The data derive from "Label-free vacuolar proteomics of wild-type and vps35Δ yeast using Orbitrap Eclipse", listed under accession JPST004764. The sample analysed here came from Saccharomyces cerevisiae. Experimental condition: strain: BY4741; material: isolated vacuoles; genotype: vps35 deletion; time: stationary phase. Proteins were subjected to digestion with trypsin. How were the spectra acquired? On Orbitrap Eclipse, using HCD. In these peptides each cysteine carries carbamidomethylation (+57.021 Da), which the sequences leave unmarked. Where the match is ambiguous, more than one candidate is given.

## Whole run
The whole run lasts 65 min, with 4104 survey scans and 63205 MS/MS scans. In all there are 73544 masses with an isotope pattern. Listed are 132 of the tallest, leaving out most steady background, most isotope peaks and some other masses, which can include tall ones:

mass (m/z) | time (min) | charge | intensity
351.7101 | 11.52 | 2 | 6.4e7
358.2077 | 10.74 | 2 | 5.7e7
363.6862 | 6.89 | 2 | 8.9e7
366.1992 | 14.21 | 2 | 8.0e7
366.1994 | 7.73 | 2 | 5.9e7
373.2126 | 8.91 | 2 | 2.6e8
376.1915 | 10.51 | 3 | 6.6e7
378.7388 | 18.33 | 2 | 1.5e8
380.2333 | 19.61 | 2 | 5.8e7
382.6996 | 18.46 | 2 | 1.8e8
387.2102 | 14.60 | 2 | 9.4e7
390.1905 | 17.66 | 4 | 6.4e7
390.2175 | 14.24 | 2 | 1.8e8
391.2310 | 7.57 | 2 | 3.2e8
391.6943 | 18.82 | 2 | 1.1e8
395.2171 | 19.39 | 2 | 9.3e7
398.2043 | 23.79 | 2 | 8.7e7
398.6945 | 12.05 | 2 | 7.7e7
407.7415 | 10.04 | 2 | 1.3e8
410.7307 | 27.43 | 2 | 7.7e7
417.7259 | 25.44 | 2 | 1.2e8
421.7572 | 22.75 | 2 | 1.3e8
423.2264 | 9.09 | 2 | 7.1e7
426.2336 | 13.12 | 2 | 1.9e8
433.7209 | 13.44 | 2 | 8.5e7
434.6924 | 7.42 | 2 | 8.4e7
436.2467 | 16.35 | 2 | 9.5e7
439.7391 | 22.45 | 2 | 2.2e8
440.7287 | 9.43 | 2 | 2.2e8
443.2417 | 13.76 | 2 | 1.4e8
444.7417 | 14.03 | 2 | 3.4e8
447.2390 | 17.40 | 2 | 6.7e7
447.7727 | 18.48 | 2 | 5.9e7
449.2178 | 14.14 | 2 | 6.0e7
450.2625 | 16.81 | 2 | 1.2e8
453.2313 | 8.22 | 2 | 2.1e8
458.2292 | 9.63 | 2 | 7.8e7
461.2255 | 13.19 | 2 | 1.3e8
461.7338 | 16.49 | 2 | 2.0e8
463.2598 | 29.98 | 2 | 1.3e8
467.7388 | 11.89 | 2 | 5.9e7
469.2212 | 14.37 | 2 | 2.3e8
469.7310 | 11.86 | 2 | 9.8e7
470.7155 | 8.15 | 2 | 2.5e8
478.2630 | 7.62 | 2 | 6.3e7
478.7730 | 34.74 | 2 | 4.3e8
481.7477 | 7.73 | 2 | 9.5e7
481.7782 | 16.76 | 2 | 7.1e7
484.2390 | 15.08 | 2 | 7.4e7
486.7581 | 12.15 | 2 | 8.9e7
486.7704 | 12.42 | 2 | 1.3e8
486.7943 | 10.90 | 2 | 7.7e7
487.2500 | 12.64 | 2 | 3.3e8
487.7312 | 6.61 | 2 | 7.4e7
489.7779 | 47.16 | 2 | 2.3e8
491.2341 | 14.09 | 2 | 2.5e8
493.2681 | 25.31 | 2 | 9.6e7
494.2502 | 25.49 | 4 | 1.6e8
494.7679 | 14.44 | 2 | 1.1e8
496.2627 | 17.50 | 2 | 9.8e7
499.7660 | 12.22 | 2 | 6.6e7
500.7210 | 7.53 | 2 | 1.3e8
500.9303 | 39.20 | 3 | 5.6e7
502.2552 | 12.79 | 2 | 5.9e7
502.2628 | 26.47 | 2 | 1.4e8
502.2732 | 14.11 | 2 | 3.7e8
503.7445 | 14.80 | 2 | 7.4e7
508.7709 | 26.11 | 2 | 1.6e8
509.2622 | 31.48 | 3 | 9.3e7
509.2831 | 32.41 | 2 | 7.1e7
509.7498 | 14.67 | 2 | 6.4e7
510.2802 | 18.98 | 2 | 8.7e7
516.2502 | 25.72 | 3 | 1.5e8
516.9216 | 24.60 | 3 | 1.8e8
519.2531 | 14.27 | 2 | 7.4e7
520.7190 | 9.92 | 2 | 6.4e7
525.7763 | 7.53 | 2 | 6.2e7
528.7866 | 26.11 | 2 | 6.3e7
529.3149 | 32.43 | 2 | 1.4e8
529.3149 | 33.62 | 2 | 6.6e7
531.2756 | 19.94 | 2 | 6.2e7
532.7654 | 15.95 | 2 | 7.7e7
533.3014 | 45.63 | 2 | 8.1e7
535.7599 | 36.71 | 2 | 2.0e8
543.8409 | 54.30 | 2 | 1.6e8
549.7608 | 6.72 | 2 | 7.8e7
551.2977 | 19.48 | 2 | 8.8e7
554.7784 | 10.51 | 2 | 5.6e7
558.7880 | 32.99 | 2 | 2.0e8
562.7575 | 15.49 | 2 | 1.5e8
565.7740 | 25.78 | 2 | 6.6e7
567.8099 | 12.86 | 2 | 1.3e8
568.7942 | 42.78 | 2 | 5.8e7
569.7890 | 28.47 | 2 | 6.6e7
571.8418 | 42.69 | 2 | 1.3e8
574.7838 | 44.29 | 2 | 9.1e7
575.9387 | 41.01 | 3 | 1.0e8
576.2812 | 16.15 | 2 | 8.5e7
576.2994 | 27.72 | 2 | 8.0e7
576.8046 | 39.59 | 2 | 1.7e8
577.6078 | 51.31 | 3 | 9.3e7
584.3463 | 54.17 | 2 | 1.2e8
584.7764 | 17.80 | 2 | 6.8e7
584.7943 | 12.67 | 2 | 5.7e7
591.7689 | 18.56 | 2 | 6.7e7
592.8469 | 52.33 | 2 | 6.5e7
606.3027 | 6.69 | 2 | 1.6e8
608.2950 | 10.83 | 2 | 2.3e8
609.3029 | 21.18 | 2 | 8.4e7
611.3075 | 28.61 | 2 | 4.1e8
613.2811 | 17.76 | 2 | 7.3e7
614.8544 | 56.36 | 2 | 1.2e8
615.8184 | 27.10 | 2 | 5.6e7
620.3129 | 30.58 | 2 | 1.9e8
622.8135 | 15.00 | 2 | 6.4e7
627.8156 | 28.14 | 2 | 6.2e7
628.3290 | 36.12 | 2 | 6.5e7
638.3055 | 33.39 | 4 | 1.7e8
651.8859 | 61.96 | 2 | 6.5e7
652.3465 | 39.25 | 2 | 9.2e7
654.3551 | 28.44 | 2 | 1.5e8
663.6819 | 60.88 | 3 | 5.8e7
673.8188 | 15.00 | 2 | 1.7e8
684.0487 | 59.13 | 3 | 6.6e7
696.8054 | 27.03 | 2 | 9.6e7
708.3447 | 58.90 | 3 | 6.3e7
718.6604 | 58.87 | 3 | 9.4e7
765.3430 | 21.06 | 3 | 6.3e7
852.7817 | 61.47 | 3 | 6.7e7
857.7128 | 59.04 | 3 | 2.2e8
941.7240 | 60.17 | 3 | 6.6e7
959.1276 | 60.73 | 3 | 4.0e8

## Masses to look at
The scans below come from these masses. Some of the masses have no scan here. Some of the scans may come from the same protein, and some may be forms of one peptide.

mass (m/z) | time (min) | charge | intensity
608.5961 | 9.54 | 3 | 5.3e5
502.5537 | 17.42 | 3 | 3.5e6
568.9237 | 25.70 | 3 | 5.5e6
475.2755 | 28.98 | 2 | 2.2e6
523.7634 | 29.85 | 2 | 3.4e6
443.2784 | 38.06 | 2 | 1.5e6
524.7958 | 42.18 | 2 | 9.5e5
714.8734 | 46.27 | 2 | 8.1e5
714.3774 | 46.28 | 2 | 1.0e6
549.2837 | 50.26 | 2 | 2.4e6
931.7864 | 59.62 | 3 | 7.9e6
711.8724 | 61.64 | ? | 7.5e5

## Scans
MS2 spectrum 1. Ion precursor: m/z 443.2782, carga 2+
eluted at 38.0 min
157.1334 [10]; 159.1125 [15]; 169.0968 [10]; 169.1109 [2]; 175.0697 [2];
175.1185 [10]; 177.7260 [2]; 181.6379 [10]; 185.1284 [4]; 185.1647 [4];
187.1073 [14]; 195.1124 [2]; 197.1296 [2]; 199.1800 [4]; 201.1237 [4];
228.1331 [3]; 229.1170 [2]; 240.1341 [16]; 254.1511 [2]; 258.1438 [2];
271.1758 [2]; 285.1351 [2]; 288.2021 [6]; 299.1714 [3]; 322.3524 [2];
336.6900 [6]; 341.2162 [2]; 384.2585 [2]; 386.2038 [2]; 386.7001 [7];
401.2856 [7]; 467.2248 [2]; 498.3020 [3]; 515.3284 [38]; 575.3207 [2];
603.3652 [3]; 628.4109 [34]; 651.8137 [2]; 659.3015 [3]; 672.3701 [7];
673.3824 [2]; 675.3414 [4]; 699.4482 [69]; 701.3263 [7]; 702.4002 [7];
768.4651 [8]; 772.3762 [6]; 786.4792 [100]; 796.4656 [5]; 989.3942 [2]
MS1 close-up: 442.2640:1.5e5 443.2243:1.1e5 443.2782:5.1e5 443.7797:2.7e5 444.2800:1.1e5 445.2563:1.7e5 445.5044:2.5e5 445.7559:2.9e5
Peak labels:
* 157.1334 = int AL-CO
* 159.1125 = a2
* 169.0968 = b2-H2O
* 175.1185 = y1
* 185.1284 = int AL
* 187.1073 = b2
* 228.1331 = int LN
* 240.1341 = b3-H2O
* 258.1438 = b3
* 271.1758 = y2-NH3
* 288.2021 = y2
* 299.1714 = int ALN
* 341.2162 = int LNL
* 384.2585 = y3-NH3
* 386.2038 = int SALN
* 401.2856 = y3
* 498.3020 = y4-NH3
* 515.3284 = y4
* 628.4109 = y5
* 699.4482 = y6
* 768.4651 = y7-H2O
* 786.4792 = y7
Proposed sequence: VSALNLLR [99%]
Protein: Restriction of telomere capping protein 5 (RTC5, Q12108)

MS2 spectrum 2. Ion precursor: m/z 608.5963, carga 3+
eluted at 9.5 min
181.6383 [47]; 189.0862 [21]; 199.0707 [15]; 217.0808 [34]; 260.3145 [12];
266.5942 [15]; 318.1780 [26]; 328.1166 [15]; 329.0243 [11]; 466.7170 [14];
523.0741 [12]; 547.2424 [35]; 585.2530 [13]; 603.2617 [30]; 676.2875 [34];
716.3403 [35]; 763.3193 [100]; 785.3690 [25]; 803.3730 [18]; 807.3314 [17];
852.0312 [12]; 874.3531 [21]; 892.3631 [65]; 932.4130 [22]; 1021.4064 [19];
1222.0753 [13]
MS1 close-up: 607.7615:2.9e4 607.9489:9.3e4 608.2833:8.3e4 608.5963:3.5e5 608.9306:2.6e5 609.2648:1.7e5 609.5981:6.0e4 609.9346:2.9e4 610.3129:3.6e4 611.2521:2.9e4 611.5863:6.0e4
Peak labels:
* 189.0862 = a2
* 199.0707 = b2-H2O
* 217.0808 = b2
* 318.1780 = y3
* 466.7170 = b8 2+
* 547.2424 = y5
* 585.2530 = b5-H2O
* 603.2617 = b5
* 676.2875 = y6
* 716.3403 = b6
* 763.3193 = y7
* 785.3690 = b7-H2O
* 803.3730 = b7
* 874.3531 = y8-H2O
* 892.3631 = y8
* 932.4130 = b8
* 1021.4064 = y9
Proposed sequence: TDKEELSEESENDGNK [99%]
Protein: Restriction of telomere capping protein 5 (RTC5, Q12108)

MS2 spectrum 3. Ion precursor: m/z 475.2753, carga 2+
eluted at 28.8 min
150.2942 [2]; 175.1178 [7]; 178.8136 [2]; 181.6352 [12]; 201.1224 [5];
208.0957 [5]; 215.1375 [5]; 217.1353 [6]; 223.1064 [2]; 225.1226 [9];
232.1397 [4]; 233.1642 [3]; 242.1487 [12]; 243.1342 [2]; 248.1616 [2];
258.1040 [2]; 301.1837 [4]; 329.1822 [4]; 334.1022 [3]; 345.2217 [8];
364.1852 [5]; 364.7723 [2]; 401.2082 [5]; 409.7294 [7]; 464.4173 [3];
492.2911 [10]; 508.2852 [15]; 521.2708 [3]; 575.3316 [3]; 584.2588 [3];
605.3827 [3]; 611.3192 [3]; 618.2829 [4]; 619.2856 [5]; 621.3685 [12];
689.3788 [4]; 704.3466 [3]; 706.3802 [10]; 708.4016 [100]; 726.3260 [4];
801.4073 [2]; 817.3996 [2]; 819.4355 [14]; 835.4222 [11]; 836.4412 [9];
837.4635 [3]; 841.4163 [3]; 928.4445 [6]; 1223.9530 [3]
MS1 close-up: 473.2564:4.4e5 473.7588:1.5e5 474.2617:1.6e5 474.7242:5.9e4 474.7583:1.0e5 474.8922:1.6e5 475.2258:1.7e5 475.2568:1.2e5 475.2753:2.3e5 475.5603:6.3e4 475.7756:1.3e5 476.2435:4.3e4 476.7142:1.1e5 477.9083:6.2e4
Peak labels:
* 175.1178 = y1
* 201.1224 = int SL
* 225.1226 = b2-NH3
* 232.1397 = y2
* 242.1487 = b2
* 301.1837 = a3
* 329.1822 = b3
* 345.2217 = y3
* 364.1852 = int SLY
* 409.7294 = y7-H2O 2+
* 508.2852 = y4
* 621.3685 = y5
* 708.4016 = y6
* 819.4355 = y7-NH3
Proposed sequence: LQSLYIGR [99%]
Protein: Restriction of telomere capping protein 5 (RTC5, Q12108)

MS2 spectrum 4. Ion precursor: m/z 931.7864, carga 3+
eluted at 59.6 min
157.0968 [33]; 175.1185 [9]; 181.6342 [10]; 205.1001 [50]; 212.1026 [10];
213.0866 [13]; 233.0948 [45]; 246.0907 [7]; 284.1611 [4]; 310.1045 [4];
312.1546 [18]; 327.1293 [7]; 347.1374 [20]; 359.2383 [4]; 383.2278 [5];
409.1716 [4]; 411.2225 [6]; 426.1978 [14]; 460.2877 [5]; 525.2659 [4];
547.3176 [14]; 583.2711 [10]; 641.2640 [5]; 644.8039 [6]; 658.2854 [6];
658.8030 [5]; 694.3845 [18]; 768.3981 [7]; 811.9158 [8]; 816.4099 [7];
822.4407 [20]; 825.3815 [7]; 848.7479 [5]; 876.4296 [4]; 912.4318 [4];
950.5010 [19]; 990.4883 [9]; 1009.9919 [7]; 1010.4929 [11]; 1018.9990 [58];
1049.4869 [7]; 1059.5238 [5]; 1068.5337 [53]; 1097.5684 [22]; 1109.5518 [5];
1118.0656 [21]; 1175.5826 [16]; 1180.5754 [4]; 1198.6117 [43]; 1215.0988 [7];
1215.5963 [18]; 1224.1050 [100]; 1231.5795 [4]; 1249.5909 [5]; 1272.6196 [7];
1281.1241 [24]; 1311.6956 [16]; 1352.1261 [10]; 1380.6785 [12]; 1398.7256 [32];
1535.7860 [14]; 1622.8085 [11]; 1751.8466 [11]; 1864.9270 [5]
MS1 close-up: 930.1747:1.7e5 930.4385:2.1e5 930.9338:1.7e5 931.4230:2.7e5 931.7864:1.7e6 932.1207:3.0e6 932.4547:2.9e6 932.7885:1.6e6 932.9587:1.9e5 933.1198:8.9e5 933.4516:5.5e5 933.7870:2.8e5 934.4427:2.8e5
Peak labels:
* 157.0968 = int VG
* 175.1185 = y1
* 205.1001 = a2
* 212.1026 = int NP
* 213.0866 = int PD
* 233.0948 = b2
* 246.0907 = int MN
* 312.1546 = int PDV
* 327.1293 = int NPD
* 347.1374 = b3
* 359.2383 = y3
* 411.2225 = int PDVV
* 426.1978 = int NPDV
* 460.2877 = y4
* 547.3176 = y5
* 583.2711 = int PDVVGD
* 641.2640 = b6-NH3
* 658.2854 = b6
* 694.3845 = y6
* 768.3981 = y13 2+
* 811.9158 = y14 2+
* 816.4099 = y22 3+
* 822.4407 = y7
* 876.4296 = y15 2+
* 950.5010 = y8
* 990.4883 = y17 2+
* 1009.9919 = y18-H2O 2+
* 1010.4929 = y18-NH3 2+
* 1018.9990 = y18 2+
* 1059.5238 = y19-H2O 2+
* 1068.5337 = y19 2+
* 1097.5684 = y9
* 1109.5518 = y20-NH3 2+
* 1118.0656 = y20 2+
* 1175.5826 = y21 2+
* 1198.6117 = y10
* 1215.0988 = y22-H2O 2+
* 1215.5963 = y22-NH3 2+
* 1224.1050 = y22 2+
* 1272.6196 = y23-NH3 2+
* 1281.1241 = y23 2+
* 1311.6956 = y11
* 1398.7256 = y12
* 1535.7860 = y13
* 1622.8085 = y14
* 1751.8466 = y15
* 1864.9270 = y16
Proposed sequence: TMNPDVVGDIESHSITFQQFSTAIR [99%]
Protein: Restriction of telomere capping protein 5 (RTC5, Q12108)

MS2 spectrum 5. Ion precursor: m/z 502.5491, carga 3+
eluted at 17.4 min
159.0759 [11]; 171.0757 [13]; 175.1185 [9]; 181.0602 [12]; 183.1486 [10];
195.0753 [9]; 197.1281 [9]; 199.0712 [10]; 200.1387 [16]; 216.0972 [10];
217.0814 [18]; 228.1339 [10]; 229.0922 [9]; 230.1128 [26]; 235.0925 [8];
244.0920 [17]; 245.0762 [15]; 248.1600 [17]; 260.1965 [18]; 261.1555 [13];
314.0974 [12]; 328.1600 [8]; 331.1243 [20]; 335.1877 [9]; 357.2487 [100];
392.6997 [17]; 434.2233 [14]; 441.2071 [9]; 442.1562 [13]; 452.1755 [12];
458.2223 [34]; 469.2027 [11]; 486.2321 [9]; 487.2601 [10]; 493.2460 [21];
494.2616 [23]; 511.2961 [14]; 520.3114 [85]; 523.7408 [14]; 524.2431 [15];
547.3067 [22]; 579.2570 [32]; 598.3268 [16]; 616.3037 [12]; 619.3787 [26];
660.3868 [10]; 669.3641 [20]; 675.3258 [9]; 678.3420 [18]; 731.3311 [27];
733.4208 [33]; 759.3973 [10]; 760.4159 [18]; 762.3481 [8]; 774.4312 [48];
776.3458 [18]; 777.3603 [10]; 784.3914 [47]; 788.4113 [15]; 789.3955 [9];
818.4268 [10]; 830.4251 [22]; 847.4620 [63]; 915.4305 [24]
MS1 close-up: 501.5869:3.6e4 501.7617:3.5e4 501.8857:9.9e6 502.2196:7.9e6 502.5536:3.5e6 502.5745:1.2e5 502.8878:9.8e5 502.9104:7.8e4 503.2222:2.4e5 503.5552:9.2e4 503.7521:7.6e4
Peak labels:
* 199.0712 = b2-H2O
* 217.0814 = b2
* 261.1555 = y2
* 314.0974 = b3-H2O
* 331.1243 = int SDQ
* 335.1877 = y6 2+
* 392.6997 = y7 2+
* 442.1562 = b4-H2O
* 458.2223 = y8 2+
* 511.2961 = y4
* 523.7408 = y9 2+
* 524.2431 = y9 2+ isotope
* 579.2570 = y10-NH3 2+
* 598.3268 = y5
* 669.3641 = y6
* 784.3914 = y7
* 915.4305 = y8
Proposed sequence: ESDQMMDASHLNK [99%]
Protein: Restriction of telomere capping protein 5 (RTC5, Q12108)
Likely also present: GTNNVYPIK [z=2] - b2 159.0759, y2 260.1965, y3 357.2487, b5 486.2321, y4 520.3114, y5 619.3787, y6 733.4208, y7 847.4620

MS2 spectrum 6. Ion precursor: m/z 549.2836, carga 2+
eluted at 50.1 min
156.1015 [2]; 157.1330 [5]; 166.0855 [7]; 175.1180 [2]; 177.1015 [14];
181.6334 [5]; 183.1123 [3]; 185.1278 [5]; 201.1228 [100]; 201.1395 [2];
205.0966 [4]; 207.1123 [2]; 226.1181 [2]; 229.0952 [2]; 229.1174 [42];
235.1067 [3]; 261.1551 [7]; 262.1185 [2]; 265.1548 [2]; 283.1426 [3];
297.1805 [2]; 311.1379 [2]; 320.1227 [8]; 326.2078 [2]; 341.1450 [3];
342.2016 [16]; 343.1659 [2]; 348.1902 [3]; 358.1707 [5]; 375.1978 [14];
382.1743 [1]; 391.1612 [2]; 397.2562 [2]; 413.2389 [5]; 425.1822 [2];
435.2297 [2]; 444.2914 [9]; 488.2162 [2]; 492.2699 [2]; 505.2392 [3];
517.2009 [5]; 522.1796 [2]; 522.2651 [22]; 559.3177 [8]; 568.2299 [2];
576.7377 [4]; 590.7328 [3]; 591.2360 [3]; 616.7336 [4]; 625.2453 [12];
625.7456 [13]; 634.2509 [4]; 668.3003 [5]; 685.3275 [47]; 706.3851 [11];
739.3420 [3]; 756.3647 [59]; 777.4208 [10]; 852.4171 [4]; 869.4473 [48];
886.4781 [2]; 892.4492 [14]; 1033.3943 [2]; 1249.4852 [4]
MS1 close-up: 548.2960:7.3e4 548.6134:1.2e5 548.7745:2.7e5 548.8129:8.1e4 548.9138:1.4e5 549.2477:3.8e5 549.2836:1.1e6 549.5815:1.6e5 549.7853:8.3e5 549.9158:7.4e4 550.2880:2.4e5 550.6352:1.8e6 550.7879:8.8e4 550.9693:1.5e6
Peak labels:
* 157.1330 = int LA-CO
* 185.1278 = int LA
* 201.1228 = a2
* 207.1123 = int AY-CO
* 229.1174 = b2
* 235.1067 = int AY
* 261.1551 = y2
* 262.1185 = int FN
* 283.1426 = int YF-CO
* 311.1379 = int YF
* 342.2016 = b3
* 343.1659 = y5 2+
* 348.1902 = int LAY
* 358.1707 = y3-NH3
* 375.1978 = y3
* 382.1743 = int AYF
* 413.2389 = b4
* 425.1822 = int YFN
* 435.2297 = y7 2+
* 505.2392 = y4-NH3
* 522.2651 = y4
* 668.3003 = y5-NH3
* 685.3275 = y5
* 739.3420 = y6-NH3
* 756.3647 = y6
* 852.4171 = y7-NH3
* 869.4473 = y7
Proposed sequence: DILAYFNNK [99%]
Protein: Restriction of telomere capping protein 5 (RTC5, Q12108)

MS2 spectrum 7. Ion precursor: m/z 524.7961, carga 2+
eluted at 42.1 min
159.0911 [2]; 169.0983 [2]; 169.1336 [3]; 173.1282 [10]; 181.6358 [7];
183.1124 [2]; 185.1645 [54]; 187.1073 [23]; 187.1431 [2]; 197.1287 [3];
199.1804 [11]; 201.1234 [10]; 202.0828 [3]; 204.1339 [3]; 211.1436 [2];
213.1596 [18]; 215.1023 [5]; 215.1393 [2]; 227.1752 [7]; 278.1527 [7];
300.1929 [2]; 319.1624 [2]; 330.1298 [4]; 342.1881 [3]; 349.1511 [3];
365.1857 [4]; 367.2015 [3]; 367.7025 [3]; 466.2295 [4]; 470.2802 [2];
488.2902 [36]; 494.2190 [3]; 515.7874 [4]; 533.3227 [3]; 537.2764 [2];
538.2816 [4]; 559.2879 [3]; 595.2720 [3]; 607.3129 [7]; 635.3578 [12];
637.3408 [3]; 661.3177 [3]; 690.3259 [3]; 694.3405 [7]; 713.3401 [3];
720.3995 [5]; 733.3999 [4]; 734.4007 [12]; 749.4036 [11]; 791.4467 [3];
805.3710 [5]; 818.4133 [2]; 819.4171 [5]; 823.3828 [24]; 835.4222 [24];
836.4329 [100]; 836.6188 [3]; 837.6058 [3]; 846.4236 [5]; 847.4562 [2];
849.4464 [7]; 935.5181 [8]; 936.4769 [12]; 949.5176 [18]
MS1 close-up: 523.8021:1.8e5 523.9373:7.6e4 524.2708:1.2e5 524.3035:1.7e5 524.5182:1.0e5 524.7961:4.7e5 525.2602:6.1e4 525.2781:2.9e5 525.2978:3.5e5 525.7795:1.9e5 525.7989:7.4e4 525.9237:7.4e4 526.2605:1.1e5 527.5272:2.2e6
Peak labels:
* 173.1282 = int LS-CO
* 183.1124 = int LS-H2O
* 185.1645 = a2
* 201.1234 = int LS
* 202.0828 = int SN
* 211.1436 = int PL
* 213.1596 = b2
* 278.1527 = y2
* 300.1929 = b3
* 349.1511 = int SNF
* 470.2802 = y4-H2O
* 488.2902 = y4
* 515.7874 = parent-H2O 2+
* 635.3578 = y5
* 749.4036 = y6
* 836.4329 = y7
* 949.5176 = y8
Proposed sequence: VLSNFPLMK [99%]
Protein: Restriction of telomere capping protein 5 (RTC5, Q12108)

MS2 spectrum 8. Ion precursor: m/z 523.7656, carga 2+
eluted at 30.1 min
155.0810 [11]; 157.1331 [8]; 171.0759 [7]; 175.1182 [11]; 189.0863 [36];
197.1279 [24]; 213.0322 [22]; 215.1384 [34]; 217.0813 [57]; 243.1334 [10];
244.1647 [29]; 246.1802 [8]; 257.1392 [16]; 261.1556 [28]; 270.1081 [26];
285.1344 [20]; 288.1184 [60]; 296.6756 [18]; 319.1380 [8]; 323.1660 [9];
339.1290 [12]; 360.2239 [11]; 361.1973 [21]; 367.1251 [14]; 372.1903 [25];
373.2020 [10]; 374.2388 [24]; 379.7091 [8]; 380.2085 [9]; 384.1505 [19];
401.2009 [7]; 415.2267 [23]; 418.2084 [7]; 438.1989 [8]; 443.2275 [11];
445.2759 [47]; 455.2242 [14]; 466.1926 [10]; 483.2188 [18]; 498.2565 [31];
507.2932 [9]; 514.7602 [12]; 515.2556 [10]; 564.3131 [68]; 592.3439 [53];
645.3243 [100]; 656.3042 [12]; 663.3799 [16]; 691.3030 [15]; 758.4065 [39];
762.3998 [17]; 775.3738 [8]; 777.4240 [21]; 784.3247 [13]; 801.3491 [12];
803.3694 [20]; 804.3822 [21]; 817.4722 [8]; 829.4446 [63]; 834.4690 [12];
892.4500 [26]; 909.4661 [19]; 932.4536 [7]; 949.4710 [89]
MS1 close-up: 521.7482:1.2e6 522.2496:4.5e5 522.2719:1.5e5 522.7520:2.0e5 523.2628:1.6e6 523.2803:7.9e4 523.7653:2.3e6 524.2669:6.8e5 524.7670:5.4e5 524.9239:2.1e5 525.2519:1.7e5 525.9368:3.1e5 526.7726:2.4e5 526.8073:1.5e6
Peak labels:
* 175.1182 = y1
* 189.0863 = a2
* 217.0813 = b2
* 270.1081 = b3-H2O
* 288.1184 = b3
* 323.1660 = y4 2+
* 361.1973 = y2
* 379.7091 = y5 2+
* 380.2085 = y5 2+ isotope
* 401.2009 = b4
* 415.2267 = y6 2+
* 498.2565 = y3
* 645.3243 = y4
* 758.4065 = y5
* 829.4446 = y6
Proposed sequence: SEAIFHWR picked at isotope +1 [90%]

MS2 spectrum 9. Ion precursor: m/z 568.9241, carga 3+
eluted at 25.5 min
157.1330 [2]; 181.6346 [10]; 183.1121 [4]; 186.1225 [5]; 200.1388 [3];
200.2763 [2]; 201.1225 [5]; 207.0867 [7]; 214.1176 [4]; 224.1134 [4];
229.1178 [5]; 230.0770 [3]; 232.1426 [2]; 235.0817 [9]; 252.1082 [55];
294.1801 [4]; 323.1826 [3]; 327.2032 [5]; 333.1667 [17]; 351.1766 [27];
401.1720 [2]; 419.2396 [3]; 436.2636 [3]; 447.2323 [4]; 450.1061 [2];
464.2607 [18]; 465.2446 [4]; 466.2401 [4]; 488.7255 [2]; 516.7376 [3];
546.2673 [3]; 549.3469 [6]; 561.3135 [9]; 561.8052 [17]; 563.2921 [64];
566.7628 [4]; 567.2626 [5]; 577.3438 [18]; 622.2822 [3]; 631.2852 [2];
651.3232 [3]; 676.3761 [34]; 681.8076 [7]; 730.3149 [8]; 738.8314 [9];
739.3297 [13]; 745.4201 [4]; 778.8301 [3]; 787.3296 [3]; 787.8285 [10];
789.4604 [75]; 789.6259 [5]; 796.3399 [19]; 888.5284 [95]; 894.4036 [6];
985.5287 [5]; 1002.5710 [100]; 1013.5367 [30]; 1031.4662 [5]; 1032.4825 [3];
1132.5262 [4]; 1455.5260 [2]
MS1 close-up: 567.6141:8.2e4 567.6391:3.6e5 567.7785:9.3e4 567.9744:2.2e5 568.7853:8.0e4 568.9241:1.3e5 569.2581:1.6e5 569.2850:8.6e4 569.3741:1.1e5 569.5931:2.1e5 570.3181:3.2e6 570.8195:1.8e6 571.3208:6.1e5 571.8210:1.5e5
Peak labels:
* 201.1225 = a2
* 229.1178 = b2
* 294.1801 = y2
* 447.2323 = y4-H2O
* 465.2446 = y4
* 566.7628 = y9 2+
* 567.2626 = y9 2+ isotope
* 622.2822 = y10-H2O 2+
* 631.2852 = y10 2+
* 651.3232 = y5
* 681.8076 = y11 2+
* 730.3149 = y12-NH3 2+
* 738.8314 = y12 2+
* 739.3297 = y12 2+ isotope
* 787.3296 = y13-H2O 2+
* 787.8285 = y13-NH3 2+
* 796.3399 = y13 2+
* 894.4036 = y7
* 1031.4662 = y8
* 1132.5262 = y9
Proposed sequence: LDNTETHDQWGNFK [90%]
Protein: Restriction of telomere capping protein 5 (RTC5, Q12108)

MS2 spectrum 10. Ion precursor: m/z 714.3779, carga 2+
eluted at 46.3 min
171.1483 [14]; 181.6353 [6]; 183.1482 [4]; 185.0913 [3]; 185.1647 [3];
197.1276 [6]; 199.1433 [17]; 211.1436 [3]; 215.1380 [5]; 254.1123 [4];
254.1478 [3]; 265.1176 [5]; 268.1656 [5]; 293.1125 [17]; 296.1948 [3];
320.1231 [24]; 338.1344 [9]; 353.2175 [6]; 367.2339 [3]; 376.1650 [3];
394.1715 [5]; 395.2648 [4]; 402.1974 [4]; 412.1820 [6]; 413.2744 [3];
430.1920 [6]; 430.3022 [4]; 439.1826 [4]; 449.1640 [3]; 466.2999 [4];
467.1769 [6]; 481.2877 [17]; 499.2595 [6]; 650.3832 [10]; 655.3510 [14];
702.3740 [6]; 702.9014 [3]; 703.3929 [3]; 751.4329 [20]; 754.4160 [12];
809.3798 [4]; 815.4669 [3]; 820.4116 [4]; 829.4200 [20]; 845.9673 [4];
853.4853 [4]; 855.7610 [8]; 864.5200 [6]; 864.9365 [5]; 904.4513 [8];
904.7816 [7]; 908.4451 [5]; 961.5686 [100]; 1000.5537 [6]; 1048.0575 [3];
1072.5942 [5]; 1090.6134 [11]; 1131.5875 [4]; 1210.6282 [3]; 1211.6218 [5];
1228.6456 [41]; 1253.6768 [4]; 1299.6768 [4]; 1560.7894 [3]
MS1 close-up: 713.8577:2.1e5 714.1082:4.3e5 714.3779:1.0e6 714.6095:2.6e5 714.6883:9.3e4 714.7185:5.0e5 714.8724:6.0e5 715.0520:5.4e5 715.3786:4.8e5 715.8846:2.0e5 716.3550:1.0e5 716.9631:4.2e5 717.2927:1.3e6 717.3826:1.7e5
Peak labels:
* 183.1482 = int PI-CO
* 197.1276 = int IT-H2O
* 211.1436 = int PI
* 215.1380 = int IT
* 265.1176 = int YE-CO
* 293.1125 = int YE
* 320.1231 = b3-H2O
* 338.1344 = b3
* 413.2744 = y4-NH3
* 430.3022 = y4
* 439.1826 = a4
* 449.1640 = b4-H2O
* 467.1769 = b4
* 481.2877 = y9 2+
* 650.3832 = y6
* 751.4329 = y7
* 864.5200 = y8
* 961.5686 = y9
* 1072.5942 = y10-H2O
* 1090.6134 = y10
* 1253.6768 = y11
Proposed sequence: SSYEPITGYGLLK [90%]
Protein: Restriction of telomere capping protein 5 (RTC5, Q12108)

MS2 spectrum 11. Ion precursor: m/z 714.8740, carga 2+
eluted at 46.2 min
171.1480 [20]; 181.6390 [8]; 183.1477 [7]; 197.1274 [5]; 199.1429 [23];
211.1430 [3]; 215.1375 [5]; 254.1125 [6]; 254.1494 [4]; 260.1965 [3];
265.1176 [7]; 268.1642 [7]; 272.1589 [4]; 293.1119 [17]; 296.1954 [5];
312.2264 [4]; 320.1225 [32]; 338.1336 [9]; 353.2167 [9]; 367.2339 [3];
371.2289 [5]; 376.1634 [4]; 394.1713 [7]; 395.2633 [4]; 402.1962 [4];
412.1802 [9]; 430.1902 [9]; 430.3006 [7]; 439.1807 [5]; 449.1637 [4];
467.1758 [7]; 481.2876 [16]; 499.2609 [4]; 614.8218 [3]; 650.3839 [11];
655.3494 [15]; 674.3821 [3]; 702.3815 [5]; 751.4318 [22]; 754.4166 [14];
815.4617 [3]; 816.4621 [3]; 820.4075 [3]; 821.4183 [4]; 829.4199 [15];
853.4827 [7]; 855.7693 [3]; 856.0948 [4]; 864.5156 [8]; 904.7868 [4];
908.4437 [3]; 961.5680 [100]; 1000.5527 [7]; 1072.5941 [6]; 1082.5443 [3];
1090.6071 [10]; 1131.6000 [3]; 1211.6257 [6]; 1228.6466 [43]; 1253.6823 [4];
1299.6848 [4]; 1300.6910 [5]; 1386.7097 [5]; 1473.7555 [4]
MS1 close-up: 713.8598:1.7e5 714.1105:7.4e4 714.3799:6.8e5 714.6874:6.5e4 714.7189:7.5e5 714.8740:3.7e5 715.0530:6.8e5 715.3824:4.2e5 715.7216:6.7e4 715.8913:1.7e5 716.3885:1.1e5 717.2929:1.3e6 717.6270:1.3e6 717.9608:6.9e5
Peak labels:
* 183.1477 = int PI-CO
* 197.1274 = int IT-H2O
* 211.1430 = int PI
* 215.1375 = int IT
* 254.1494 = int ITG-H2O
* 260.1965 = y2
* 265.1176 = int YE-CO
* 272.1589 = int ITG
* 293.1119 = int YE
* 320.1225 = b3-H2O
* 338.1336 = b3
* 430.3006 = y4
* 439.1807 = a4
* 449.1637 = b4-H2O
* 467.1758 = b4
* 481.2876 = y9 2+
* 650.3839 = y6
* 751.4318 = y7
* 864.5156 = y8
* 961.5680 = y9
* 1072.5941 = y10-H2O
* 1090.6071 = y10
* 1253.6823 = y11
Proposed sequence: SSYEPITGYGLLK picked at isotope +1 [99%]
Protein: Restriction of telomere capping protein 5 (RTC5, Q12108)

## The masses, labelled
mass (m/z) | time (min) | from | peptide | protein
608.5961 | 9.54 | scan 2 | TDKEELSEESENDGNK | RTC5
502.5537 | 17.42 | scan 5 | ESDQMMDASHLNK | RTC5
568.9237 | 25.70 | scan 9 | LDNTETHDQWGNFK | RTC5
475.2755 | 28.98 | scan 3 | LQSLYIGR | RTC5
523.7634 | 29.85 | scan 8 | SEAIFHWR picked at isotope +1 | -
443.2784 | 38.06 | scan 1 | VSALNLLR | RTC5
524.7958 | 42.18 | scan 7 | VLSNFPLMK | RTC5
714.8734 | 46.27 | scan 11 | SSYEPITGYGLLK picked at isotope +1 | RTC5
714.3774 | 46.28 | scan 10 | SSYEPITGYGLLK | RTC5
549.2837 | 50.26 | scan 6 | DILAYFNNK | RTC5
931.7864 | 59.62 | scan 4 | TMNPDVVGDIESHSITFQQFSTAIR | RTC5
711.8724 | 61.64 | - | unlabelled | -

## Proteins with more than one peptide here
- Scans 1, 2, 3, 4, 5, 6, 7, 9, 10 and 11: 9 peptides of Restriction of telomere capping protein 5 (RTC5, Q12108). These scans cover residues 26-34, 88-109, 143-158, 205-251, 312-319 and 374-386 of its 567 residues.